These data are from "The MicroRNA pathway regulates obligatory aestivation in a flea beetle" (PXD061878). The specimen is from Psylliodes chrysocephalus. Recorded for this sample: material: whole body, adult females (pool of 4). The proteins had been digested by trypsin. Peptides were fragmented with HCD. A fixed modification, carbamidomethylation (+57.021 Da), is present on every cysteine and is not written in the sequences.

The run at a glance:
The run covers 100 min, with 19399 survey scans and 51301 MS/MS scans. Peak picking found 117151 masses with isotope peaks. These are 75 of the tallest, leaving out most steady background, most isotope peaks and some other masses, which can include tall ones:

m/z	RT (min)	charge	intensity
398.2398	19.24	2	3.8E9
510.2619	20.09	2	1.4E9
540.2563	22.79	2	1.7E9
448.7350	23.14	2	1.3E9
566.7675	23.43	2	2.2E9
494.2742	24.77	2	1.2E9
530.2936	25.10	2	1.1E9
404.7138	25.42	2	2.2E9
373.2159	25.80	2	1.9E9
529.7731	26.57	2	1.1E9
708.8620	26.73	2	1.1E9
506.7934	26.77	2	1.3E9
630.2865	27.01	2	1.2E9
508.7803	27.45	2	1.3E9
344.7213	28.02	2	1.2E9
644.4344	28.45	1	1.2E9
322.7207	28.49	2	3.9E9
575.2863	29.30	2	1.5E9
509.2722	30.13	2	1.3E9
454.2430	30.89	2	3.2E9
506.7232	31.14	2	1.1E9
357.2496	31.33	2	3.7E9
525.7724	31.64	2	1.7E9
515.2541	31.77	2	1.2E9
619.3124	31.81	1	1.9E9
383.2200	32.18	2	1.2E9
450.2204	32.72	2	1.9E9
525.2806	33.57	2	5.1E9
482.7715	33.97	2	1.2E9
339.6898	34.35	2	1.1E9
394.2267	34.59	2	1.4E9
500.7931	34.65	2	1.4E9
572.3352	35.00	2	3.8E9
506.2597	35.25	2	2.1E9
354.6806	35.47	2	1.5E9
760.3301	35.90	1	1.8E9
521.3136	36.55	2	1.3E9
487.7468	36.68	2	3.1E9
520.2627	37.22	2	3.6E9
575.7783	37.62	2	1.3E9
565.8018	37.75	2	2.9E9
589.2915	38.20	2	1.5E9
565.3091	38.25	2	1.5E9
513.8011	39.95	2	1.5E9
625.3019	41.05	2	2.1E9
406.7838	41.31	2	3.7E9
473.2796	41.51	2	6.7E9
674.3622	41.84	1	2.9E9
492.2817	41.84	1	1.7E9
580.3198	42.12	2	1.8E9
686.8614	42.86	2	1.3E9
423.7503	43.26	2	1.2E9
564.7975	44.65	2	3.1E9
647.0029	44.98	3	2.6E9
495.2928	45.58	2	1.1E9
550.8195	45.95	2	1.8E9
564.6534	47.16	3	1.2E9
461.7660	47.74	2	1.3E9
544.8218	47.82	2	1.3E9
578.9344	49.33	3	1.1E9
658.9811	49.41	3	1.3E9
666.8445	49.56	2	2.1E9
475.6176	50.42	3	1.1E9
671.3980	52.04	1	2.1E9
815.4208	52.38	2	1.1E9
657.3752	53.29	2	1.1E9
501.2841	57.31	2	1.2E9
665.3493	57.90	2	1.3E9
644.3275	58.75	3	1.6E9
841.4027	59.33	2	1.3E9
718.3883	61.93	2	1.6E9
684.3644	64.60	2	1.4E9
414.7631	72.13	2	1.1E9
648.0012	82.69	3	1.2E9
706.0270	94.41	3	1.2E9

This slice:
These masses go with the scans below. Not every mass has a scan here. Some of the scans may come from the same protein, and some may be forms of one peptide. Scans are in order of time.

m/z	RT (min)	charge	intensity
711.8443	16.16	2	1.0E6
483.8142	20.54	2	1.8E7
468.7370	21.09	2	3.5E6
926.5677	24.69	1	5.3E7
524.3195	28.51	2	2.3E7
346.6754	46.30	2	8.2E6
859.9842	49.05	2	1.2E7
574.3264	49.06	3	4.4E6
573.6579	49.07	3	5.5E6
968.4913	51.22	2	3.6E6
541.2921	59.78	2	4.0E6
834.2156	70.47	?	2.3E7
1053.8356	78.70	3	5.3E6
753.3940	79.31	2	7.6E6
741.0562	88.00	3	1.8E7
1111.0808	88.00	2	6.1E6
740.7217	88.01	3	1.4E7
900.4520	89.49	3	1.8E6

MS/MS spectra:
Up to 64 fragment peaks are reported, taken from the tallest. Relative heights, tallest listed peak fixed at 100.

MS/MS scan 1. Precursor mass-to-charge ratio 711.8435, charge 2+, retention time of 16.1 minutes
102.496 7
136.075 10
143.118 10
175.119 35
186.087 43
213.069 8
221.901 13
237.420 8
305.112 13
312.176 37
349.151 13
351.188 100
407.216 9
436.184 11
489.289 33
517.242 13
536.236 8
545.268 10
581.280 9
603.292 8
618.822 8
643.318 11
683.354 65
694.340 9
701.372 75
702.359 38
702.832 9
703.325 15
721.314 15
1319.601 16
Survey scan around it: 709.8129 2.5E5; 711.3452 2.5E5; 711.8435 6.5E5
Peak labels: Imm-Y = 136.075 | y1 = 175.119 | b2 = 186.087 | b3 = 349.151 | y6^2+ = 351.188 | b4 = 436.184 | y4 = 489.289 | b5-H2O = 517.242 | y6-H2O = 683.354 | y6 = 701.372 | p-NH3^2+ = 702.832 | b7 = 721.314
What it could be:
  GQYSVADPDGTRR isolated at M+1 | 99%
Source protein: Larval cuticle protein A2B (PSYICH_LOCUS9737, A0A9P0D0L5)

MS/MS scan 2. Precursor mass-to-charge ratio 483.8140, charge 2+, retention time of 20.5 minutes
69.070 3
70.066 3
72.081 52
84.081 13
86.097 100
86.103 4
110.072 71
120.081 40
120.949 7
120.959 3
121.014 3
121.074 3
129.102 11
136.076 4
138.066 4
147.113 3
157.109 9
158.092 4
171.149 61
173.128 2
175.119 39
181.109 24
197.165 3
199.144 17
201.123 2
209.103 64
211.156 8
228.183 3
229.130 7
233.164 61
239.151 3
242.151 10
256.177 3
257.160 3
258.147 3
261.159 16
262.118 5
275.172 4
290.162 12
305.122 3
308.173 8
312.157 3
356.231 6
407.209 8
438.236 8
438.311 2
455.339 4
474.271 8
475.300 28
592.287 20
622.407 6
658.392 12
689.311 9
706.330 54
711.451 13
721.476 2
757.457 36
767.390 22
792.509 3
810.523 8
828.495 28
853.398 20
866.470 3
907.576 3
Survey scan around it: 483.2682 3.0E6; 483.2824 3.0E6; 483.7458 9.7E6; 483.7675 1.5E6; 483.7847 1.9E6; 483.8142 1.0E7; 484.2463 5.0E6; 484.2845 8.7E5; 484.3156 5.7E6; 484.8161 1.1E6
Peak labels: Imm-P = 70.066 | Imm-V = 72.081 | Imm-L/I = 86.097 | y1-H2O = 157.109 | y1-NH3 = 158.092 | y1 = 175.119 | a2 = 228.183 | y2-NH3 = 229.130 | b2-NH3 = 239.151 | b2 = 256.177 | y7^2+ = 356.231 | p-NH3^2+ = 475.300 | b6 = 622.407 | y7 = 711.451 | b7 = 721.476 | b8 = 792.509 | y8 = 810.523
What it could be:
  RVPIGVVAR | 80%
Source protein: Larval cuticle protein A2B (PSYICH_LOCUS9737, A0A9P0D0L5), if the peptide is right

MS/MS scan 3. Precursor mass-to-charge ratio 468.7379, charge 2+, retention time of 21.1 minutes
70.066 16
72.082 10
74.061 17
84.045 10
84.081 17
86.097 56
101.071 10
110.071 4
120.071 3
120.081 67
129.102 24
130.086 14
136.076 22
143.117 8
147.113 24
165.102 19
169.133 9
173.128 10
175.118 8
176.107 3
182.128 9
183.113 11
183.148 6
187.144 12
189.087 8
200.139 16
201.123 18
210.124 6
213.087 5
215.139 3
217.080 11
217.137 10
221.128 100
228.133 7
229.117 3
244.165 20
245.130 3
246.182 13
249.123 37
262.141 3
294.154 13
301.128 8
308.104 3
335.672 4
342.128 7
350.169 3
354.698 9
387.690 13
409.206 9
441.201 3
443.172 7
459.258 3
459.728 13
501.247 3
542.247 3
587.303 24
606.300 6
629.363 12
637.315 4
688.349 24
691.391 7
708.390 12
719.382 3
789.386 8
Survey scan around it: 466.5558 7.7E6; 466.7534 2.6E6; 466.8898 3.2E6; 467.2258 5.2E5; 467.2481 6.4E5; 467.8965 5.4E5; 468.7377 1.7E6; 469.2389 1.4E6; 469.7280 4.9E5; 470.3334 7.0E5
Peak labels: Imm-P = 70.066 | Imm-V = 72.082 | a1 = 74.061 | Imm-E-H2O = 84.045 | Imm-K-NH3 = 84.081 | Imm-F = 120.081 | y1-H2O = 129.102 | y1-NH3 = 130.086 | y1 = 147.113 | internal-EV-CO = 201.123 | internal-PD = 213.087 | a2 = 221.128 | internal-EV = 229.117 | y2 = 246.182 | b2 = 249.123 | y5^2+ = 294.154 | y6-H2O^2+ = 335.672 | internal-PDE = 342.128 | b3 = 350.169 | y7-H2O^2+ = 409.206 | internal-PDEV = 441.201 | p-H2O^2+ = 459.728 | y5 = 587.303 | y6 = 688.349
What it could be:
  TFTPDEVK | 95%
Source protein: Cytosolic fatty-acid binding proteins domain-containing protein (PSYICH_LOCUS830, A0A9P0CDS8)

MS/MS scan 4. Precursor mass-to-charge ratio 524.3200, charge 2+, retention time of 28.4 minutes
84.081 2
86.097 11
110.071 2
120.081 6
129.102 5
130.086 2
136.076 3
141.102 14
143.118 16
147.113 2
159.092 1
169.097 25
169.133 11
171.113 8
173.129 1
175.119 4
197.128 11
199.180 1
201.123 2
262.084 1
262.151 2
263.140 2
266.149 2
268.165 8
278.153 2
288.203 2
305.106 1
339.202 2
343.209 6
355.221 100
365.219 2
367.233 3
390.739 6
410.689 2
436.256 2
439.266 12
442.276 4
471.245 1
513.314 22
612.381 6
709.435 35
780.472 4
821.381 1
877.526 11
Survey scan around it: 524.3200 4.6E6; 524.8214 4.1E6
Peak labels: internal-PA-CO = 141.102 | a2 = 143.118 | internal-PA = 169.097 | internal-VP-CO = 169.133 | b2 = 171.113 | y1 = 175.119 | internal-VP = 197.128 | internal-PAP = 266.149 | b3 = 268.165 | b4 = 339.202 | y3 = 343.209 | y7^2+ = 355.221 | internal-VPAP = 365.219 | internal-PVAV = 367.233 | y8^2+ = 390.739 | b5 = 436.256 | y9^2+ = 439.266 | y4 = 442.276 | y5 = 513.314 | y6 = 612.381 | y7 = 709.435 | y8 = 780.472 | y9 = 877.526
What it could be:
  AVPAPVAVPAR | 99%
Source protein: Larval cuticle protein A2B (PSYICH_LOCUS9737, A0A9P0D0L5)

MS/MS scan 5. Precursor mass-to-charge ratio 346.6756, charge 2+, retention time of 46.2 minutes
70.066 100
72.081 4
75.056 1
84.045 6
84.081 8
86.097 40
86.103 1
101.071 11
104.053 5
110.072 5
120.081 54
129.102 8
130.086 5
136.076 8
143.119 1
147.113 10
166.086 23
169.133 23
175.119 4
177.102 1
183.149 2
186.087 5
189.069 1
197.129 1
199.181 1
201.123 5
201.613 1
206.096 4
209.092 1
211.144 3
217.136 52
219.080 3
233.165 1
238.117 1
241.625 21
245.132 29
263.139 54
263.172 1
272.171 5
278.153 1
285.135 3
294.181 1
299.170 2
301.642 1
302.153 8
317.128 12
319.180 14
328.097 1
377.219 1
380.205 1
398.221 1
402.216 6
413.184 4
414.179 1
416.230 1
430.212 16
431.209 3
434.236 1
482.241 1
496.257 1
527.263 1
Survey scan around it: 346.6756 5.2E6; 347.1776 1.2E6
Peak labels: none
What it could be: no reliable match

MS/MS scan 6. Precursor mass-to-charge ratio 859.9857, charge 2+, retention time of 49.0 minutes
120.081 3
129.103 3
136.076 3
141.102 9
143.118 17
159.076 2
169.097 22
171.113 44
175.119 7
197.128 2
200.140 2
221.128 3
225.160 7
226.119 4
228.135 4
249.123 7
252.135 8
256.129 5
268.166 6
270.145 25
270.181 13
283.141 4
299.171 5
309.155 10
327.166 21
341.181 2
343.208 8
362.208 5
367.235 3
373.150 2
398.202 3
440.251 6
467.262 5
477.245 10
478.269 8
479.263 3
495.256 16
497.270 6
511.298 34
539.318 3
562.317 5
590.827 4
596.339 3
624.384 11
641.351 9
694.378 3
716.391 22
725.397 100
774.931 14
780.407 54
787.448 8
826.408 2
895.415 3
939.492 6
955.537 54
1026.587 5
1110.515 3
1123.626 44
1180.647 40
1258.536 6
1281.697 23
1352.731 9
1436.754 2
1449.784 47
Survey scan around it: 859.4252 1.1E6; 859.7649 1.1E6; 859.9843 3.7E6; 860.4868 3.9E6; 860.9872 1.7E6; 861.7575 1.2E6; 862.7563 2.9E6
Peak labels: Imm-Y = 136.076 | internal-PA-CO = 141.102 | a2 = 143.118 | internal-TG = 159.076 | internal-PA = 169.097 | b2 = 171.113 | y1 = 175.119 | internal-VP = 197.128 | internal-GPA = 226.119 | internal-PAT-H2O = 252.135 | internal-TGP = 256.129 | internal-VPA = 268.166 | internal-PAT = 270.145 | b3 = 270.181 | internal-PATG = 327.166 | y3 = 343.208 | b4 = 367.235 | y9^2+ = 478.269 | internal-PATGPA = 495.256 | y5 = 511.298 | b6 = 539.318 | y11^2+ = 562.317 | y12^2+ = 590.827 | b7 = 596.339 | y6 = 624.384 | y13^2+ = 641.351 | y15-H2O^2+ = 716.391 | y15^2+ = 725.397 | y16^2+ = 774.931 | y7 = 787.448 | y9 = 955.537 | y11 = 1123.626 | y12 = 1180.647 | y13 = 1281.697 | y14 = 1352.731 | y15 = 1449.784
What it could be:
  AVVPATGPAPAYLPAPAR | 99%
Source protein: Larval cuticle protein A2B (PSYICH_LOCUS9737, A0A9P0D0L5)

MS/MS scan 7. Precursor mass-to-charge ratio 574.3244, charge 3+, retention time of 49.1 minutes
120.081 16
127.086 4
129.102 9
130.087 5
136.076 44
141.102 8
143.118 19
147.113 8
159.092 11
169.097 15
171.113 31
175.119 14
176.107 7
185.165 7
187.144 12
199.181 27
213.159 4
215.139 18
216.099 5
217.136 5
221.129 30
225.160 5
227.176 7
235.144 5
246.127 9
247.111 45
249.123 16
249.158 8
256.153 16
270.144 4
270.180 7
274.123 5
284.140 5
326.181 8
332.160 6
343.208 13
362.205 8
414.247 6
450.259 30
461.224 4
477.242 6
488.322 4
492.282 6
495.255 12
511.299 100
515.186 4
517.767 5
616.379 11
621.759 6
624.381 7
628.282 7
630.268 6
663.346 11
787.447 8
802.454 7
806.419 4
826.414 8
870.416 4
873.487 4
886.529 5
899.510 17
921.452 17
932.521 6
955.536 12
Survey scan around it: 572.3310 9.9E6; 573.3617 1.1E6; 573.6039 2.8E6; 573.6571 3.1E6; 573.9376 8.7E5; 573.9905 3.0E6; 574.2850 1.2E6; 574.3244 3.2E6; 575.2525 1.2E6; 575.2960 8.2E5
Peak labels: Imm-Y = 136.076 | a2 = 143.118 | b2 = 171.113 | y1 = 175.119 | y5^2+ = 256.153 | internal-PAT = 270.144 | b3 = 270.180 | y3-NH3 = 326.181 | internal-PAY = 332.160 | y3 = 343.208 | y4 = 414.247 | internal-PATGPA = 495.255 | y5 = 511.299 | y6 = 624.381 | y7 = 787.447 | b11 = 932.521 | y9 = 955.536
What it could be:
  AVVPATGPAPAYLPAPAR isolated at M+2 | 99%
Source protein: Larval cuticle protein A2B (PSYICH_LOCUS9737, A0A9P0D0L5)

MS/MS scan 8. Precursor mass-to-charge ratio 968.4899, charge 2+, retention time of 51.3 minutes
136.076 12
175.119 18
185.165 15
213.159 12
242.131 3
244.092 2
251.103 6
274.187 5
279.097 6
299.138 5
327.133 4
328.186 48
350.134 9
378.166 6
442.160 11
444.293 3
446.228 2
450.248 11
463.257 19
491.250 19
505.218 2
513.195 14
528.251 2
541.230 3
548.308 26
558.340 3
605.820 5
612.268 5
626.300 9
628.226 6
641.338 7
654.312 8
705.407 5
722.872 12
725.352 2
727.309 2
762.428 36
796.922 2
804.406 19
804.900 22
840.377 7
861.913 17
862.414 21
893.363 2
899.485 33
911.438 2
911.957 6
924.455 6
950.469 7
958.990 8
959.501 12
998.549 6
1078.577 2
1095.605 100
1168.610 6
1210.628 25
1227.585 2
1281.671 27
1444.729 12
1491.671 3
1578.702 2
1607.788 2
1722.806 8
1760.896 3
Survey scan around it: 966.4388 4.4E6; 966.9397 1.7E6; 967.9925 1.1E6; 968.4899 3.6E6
Peak labels: Imm-Y = 136.076 | y1 = 175.119 | a2 = 185.165 | b2 = 213.159 | internal-DY-CO = 251.103 | y2 = 274.187 | internal-DY = 279.097 | internal-YY-CO = 299.138 | internal-YY = 327.133 | b3 = 328.186 | internal-YAD = 350.134 | internal-VDY = 378.166 | internal-DYY = 442.160 | y4 = 444.293 | y8^2+ = 450.248 | a4 = 463.257 | b4 = 491.250 | internal-DYYA = 513.195 | internal-VDYY = 541.230 | y10^2+ = 548.308 | y5 = 558.340 | y11^2+ = 605.820 | y12^2+ = 641.338 | b5 = 654.312 | y6 = 705.407 | y13^2+ = 722.872 | b6 = 725.352 | y7 = 762.428 | y14^2+ = 804.406 | b7 = 840.377 | y15^2+ = 861.913 | y15^2+ iso1 = 862.414 | y8 = 899.485 | y16^2+ = 911.438 | p-H2O^2+ = 958.990 | y9 = 998.549 | y10-NH3 = 1078.577 | y10 = 1095.605 | y11 = 1210.628 | y12 = 1281.671 | y13 = 1444.729 | b13 = 1491.671 | y14 = 1607.788 | y15 = 1722.806
What it could be:
  IVDYYADPVHGFNAVVR isolated at M+1 | 99%
Source protein: Larval cuticle protein A2B (PSYICH_LOCUS9737, A0A9P0D0L5)

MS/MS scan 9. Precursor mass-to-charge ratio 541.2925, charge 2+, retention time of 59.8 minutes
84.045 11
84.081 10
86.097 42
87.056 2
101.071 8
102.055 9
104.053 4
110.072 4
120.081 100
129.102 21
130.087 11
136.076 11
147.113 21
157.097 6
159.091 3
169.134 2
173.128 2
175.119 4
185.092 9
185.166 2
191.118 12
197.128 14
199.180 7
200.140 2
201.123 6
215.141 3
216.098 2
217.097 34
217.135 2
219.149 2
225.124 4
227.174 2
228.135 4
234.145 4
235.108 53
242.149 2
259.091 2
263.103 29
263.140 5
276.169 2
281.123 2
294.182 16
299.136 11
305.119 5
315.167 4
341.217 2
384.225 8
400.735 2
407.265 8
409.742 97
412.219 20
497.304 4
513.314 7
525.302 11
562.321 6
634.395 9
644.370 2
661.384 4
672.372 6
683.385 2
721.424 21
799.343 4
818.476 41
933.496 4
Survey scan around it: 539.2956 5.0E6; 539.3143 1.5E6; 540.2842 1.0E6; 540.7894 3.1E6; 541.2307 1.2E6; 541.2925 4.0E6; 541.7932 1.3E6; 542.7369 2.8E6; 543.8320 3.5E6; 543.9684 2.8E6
Peak labels: Imm-K-NH3 = 84.081 | Imm-L/I = 86.097 | Imm-N = 87.056 | Imm-F = 120.081 | y1-H2O = 129.102 | y1-NH3 = 130.087 | y1 = 147.113 | internal-PS-CO = 157.097 | internal-PS = 185.092 | internal-IL-CO = 199.180 | internal-NI-CO = 200.140 | internal-IL = 227.174 | internal-NI = 228.135 | a2 = 235.108 | b2 = 263.103 | y2-H2O = 276.169 | internal-PSN-H2O = 281.123 | y2 = 294.182 | internal-PSN = 299.136 | internal-SNI = 315.167 | internal-NIL = 341.217 | y7-H2O^2+ = 400.735 | y3 = 407.265 | y7^2+ = 409.742 | internal-PSNI = 412.219 | internal-PSNIL = 525.302 | y5 = 634.395 | internal-PSNILF = 672.372 | y6 = 721.424 | y7 = 818.476 | y8 = 933.496
What it could be:
  FDPSNILFK isolated at M+1 | 99%
Source protein: Serpin domain-containing protein (PSYICH_LOCUS9422, A0A9P0CYV7)

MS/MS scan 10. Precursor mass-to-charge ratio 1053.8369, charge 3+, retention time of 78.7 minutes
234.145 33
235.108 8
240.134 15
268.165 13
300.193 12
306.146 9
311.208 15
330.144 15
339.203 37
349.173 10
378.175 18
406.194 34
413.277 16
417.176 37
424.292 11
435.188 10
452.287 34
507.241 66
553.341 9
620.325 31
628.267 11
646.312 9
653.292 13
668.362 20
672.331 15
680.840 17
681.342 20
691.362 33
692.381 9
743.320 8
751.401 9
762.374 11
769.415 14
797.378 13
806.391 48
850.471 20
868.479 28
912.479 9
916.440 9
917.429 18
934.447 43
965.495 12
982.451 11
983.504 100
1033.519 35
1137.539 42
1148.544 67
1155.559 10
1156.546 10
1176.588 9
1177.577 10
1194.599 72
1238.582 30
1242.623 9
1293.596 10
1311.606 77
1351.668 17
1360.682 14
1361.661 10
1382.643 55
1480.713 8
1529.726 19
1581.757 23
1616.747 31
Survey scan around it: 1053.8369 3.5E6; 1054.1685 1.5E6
Peak labels: y2 = 234.145 | internal-SF = 235.108 | b3 = 240.134 | internal-PAV = 268.165 | internal-SFA = 306.146 | a4 = 311.208 | b4 = 339.203 | y3 = 349.173 | y4 = 406.194 | a5 = 424.292 | internal-PSYS = 435.188 | b5 = 452.287 | y5 = 507.241 | b6 = 553.341 | y6 = 620.325 | internal-PSYSFA = 653.292 | b7 = 668.362 | y7 = 691.362 | b8-H2O = 751.401 | b8 = 769.415 | y8 = 806.391 | b9-H2O = 850.471 | b9 = 868.479 | y9-H2O = 916.440 | y9-NH3 = 917.429 | y9 = 934.447 | b10-H2O = 965.495 | y18^2+ = 982.451 | b10 = 983.504 | y10 = 1033.519 | y11 = 1148.544 | b12-H2O = 1176.588 | b12-NH3 = 1177.577 | b12 = 1194.599 | y12-H2O = 1293.596 | y12 = 1311.606 | b14-H2O = 1360.682 | b14-NH3 = 1361.661 | y13 = 1382.643 | y14 = 1529.726 | y15 = 1616.747
What it could be:
  APAVITDTVDPNPSYSFAYDVQDALTGDSK isolated at M+2 | 99%
Source protein: Larval cuticle protein A2B (PSYICH_LOCUS9737, A0A9P0D0L5)

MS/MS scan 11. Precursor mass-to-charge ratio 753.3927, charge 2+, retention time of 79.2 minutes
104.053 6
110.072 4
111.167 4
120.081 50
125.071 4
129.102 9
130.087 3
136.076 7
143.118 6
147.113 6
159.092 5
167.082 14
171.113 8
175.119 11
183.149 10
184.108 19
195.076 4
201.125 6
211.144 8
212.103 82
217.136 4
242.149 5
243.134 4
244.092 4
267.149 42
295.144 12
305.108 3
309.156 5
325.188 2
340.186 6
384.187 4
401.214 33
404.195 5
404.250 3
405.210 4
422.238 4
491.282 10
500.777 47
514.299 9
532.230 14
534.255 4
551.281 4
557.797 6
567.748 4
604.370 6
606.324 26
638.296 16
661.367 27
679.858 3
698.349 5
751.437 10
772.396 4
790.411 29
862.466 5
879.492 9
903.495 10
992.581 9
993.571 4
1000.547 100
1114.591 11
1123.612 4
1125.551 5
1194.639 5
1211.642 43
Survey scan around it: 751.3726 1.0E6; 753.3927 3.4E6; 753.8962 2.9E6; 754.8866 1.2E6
Peak labels: Imm-F = 120.081 | y1 = 175.119 | internal-PL-CO = 183.149 | internal-PN-CO = 184.108 | internal-PL = 211.144 | internal-PN = 212.103 | internal-LE = 243.134 | a2 = 267.149 | b2 = 295.144 | internal-PNP = 309.156 | internal-NPL = 325.188 | internal-PLE = 340.186 | y3-NH3 = 384.187 | y3 = 401.214 | internal-PNPL = 422.238 | y8^2+ = 500.777 | y4 = 514.299 | internal-PNPLE = 551.281 | y9^2+ = 557.797 | y10^2+ = 606.324 | y5 = 661.367 | y11^2+ = 679.858 | internal-PNPLEF = 698.349 | y6-H2O = 772.396 | y6 = 790.411 | y7 = 903.495 | y8 = 1000.547 | y9 = 1114.591 | y10 = 1211.642
What it could be:
  FFPNPLEFIPER | 99%
Source protein: Cytochrome P450 (PSYICH_LOCUS8991, A0A9P0CV97)

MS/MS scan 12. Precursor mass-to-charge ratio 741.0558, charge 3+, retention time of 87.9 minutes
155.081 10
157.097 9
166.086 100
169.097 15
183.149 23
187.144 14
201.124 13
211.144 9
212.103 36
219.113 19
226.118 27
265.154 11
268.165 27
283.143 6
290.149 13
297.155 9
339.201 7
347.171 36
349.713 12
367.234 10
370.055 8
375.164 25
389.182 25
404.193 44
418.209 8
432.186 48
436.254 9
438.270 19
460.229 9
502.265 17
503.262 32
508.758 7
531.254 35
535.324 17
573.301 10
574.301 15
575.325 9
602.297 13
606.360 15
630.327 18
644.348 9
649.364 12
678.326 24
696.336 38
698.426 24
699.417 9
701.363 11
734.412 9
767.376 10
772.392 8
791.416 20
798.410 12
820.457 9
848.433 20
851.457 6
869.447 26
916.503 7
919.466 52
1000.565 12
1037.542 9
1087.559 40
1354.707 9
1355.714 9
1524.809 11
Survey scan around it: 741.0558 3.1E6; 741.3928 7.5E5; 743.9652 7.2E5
Peak labels: y1 = 166.086 | internal-PGG = 212.103 | b2 = 219.113 | internal-GAP = 226.118 | y2 = 265.154 | internal-PLG = 268.165 | b3 = 290.149 | internal-APQ = 297.155 | internal-LGAP = 339.201 | internal-PLGV = 367.234 | internal-PGGY = 375.164 | internal-PQY = 389.182 | internal-PGGYG = 432.186 | internal-PAPLG = 436.254 | internal-PLGVA = 438.270 | internal-PQYL = 502.265 | internal-PGGYGV = 531.254 | internal-PAPLGV = 535.324 | internal-PQYLGA = 630.327 | b6 = 678.326 | y7 = 696.336 | y8 = 767.376 | b7 = 791.416 | b8 = 848.433 | b9 = 919.466 | b11 = 1087.559 | b14 = 1354.707 | b14 iso1 = 1355.714 | b16 = 1524.809
What it could be:
  FAAPQYLGAPAPLGVAPGGYGVF isolated at M+1 | 99%
Source protein: Larval cuticle protein A2B (PSYICH_LOCUS9737, A0A9P0D0L5)

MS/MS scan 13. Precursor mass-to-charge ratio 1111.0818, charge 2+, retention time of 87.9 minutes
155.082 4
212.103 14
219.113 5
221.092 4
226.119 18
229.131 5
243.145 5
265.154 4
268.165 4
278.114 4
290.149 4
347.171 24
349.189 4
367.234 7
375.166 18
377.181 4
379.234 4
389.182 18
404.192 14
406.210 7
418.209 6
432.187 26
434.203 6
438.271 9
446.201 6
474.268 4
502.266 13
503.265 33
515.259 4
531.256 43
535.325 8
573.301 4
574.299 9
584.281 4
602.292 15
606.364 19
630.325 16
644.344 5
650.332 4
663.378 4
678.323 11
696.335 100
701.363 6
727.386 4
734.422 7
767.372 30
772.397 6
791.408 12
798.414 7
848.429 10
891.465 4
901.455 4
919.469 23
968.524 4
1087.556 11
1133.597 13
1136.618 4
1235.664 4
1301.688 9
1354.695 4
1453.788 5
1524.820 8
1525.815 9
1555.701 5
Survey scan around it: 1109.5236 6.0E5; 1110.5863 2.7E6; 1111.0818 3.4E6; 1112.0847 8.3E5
Peak labels: internal-PGG = 212.103 | b2 = 219.113 | internal-GAP = 226.119 | y2 = 265.154 | internal-PLG = 268.165 | internal-GGY = 278.114 | b3 = 290.149 | internal-PLGV = 367.234 | internal-PGGY = 375.166 | internal-GYGV = 377.181 | internal-PAPL = 379.234 | internal-PQY = 389.182 | internal-PGGYG = 432.187 | internal-PLGVA = 438.271 | internal-PQYL = 502.266 | b5 = 515.259 | internal-PGGYGV = 531.256 | internal-PAPLGV = 535.325 | internal-PQYLGA = 630.325 | a6 = 650.332 | b6 = 678.323 | y7 = 696.335 | y8 = 767.372 | b7 = 791.408 | b8 = 848.429 | b9-H2O = 901.455 | b9 = 919.469 | b11 = 1087.556 | y12 = 1133.597 | y14 = 1301.688 | b15 = 1453.788 | b16 = 1524.820 | b16 iso1 = 1525.815
What it could be:
  FAAPQYLGAPAPLGVAPGGYGVF isolated at M+1 | 99%
Source protein: Larval cuticle protein A2B (PSYICH_LOCUS9737, A0A9P0D0L5)

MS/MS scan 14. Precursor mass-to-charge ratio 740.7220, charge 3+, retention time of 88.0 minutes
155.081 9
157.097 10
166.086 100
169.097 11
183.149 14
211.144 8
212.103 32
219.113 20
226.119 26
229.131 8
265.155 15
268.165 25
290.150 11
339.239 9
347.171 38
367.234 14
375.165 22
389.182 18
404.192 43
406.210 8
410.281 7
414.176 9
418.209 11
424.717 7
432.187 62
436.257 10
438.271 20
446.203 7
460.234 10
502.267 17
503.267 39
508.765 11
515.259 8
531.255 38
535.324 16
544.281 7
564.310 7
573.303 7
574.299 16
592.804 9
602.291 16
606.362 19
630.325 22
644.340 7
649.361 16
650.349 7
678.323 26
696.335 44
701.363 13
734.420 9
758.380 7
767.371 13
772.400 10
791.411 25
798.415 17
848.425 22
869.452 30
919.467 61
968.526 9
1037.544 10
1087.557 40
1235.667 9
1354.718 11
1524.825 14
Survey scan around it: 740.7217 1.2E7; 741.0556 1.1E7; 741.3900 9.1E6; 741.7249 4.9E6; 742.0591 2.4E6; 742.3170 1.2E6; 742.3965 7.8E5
Peak labels: y1 = 166.086 | internal-PGG = 212.103 | b2 = 219.113 | internal-GAP = 226.119 | y2 = 265.155 | internal-PLG = 268.165 | b3 = 290.150 | internal-PLGV = 367.234 | internal-PGGY = 375.165 | internal-PQY = 389.182 | internal-PGGYG = 432.187 | internal-PAPLG = 436.257 | internal-PLGVA = 438.271 | internal-PQYL = 502.267 | b5 = 515.259 | internal-PGGYGV = 531.255 | internal-PAPLGV = 535.324 | internal-PQYLGA = 630.325 | y20^3+ = 644.340 | b6 = 678.323 | y7 = 696.335 | y8 = 767.371 | b7 = 791.411 | b8 = 848.425 | b9 = 919.467 | b11 = 1087.557 | b14 = 1354.718 | b16 = 1524.825
What it could be:
  FAAPQYLGAPAPLGVAPGGYGVF | 99%
Source protein: Larval cuticle protein A2B (PSYICH_LOCUS9737, A0A9P0D0L5)

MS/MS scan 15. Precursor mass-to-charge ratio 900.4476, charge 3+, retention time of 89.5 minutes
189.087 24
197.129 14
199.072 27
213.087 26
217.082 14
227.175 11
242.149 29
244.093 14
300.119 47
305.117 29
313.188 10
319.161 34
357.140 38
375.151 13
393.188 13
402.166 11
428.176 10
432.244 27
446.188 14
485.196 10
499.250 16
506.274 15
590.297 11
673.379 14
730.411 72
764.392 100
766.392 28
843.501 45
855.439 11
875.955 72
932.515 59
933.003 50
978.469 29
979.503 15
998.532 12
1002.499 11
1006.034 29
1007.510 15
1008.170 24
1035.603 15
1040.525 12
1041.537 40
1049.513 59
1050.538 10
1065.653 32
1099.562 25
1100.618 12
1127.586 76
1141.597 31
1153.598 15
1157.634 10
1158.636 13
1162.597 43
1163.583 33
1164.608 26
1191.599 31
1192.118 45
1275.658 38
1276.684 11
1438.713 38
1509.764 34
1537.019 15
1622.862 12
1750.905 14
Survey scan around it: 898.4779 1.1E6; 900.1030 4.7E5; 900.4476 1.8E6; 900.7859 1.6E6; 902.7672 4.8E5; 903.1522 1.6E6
Peak labels: a2 = 189.087 | b2-H2O = 199.072 | b2 = 217.082 | internal-LL = 227.175 | internal-IGA = 242.149 | internal-AGD = 244.093 | b3-H2O = 300.119 | internal-GALA = 313.188 | b4-H2O = 357.140 | b4 = 375.151 | y3 = 393.188 | b5-H2O = 428.176 | b5 = 446.188 | b6-H2O = 485.196 | y4 = 506.274 | y16^2+ = 875.955 | y17^2+ = 932.515 | y8 = 978.469 | y18^2+ = 1006.034 | y19^2+ = 1041.537 | y9 = 1049.513 | y21^2+ = 1127.586 | y10 = 1162.597 | y23^2+ = 1191.599 | y11 = 1275.658 | y12 = 1438.713 | y13 = 1509.764 | y14 = 1622.862 | y16 = 1750.905
What it could be:
  DTTGAGDAFIGALAYLLANDKDISMR | 99%
Source protein: Ribokinase (PSYICH_LOCUS8437, A0A9P0CXW5)

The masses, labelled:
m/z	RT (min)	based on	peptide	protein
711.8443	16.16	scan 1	GQYSVADPDGTRR isolated at M+1	Larval cuticle protein A2B (A0A9P0D0L5)
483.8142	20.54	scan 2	RVPIGVVAR (uncertain)	Larval cuticle protein A2B (A0A9P0D0L5), if the peptide is right
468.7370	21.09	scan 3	TFTPDEVK	Cytosolic fatty-acid binding proteins domain-containing protein (A0A9P0CDS8)
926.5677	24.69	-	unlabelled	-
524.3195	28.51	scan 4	AVPAPVAVPAR	Larval cuticle protein A2B (A0A9P0D0L5)
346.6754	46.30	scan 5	unlabelled	-
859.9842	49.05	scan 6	AVVPATGPAPAYLPAPAR	Larval cuticle protein A2B (A0A9P0D0L5)
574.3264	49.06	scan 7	AVVPATGPAPAYLPAPAR isolated at M+2	Larval cuticle protein A2B (A0A9P0D0L5)
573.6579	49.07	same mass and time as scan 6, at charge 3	AVVPATGPAPAYLPAPAR	Larval cuticle protein A2B (A0A9P0D0L5)
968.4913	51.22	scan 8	IVDYYADPVHGFNAVVR isolated at M+1	Larval cuticle protein A2B (A0A9P0D0L5)
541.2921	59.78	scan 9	FDPSNILFK isolated at M+1	Serpin domain-containing protein (A0A9P0CYV7)
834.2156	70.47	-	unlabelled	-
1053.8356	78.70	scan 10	APAVITDTVDPNPSYSFAYDVQDALTGDSK isolated at M+2	Larval cuticle protein A2B (A0A9P0D0L5)
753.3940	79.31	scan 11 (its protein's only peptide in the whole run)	FFPNPLEFIPER	Cytochrome P450 (A0A9P0CV97) (rests on one peptide)
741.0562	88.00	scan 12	FAAPQYLGAPAPLGVAPGGYGVF isolated at M+1	Larval cuticle protein A2B (A0A9P0D0L5)
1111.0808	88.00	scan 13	FAAPQYLGAPAPLGVAPGGYGVF isolated at M+1	Larval cuticle protein A2B (A0A9P0D0L5)
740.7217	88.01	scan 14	FAAPQYLGAPAPLGVAPGGYGVF	Larval cuticle protein A2B (A0A9P0D0L5)
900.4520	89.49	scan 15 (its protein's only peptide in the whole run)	DTTGAGDAFIGALAYLLANDKDISMR	Ribokinase (A0A9P0CXW5) (rests on one peptide)

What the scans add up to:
- Scans 1, 4, 6, 7, 8, 10, 12, 13 and 14: 6 peptides of Larval cuticle protein A2B (PSYICH_LOCUS9737, A0A9P0D0L5). These scans cover residues 41-70, 83-112, 129-139, 184-201 and 219-241 of its 241 residues. Scan 2 may belong here too.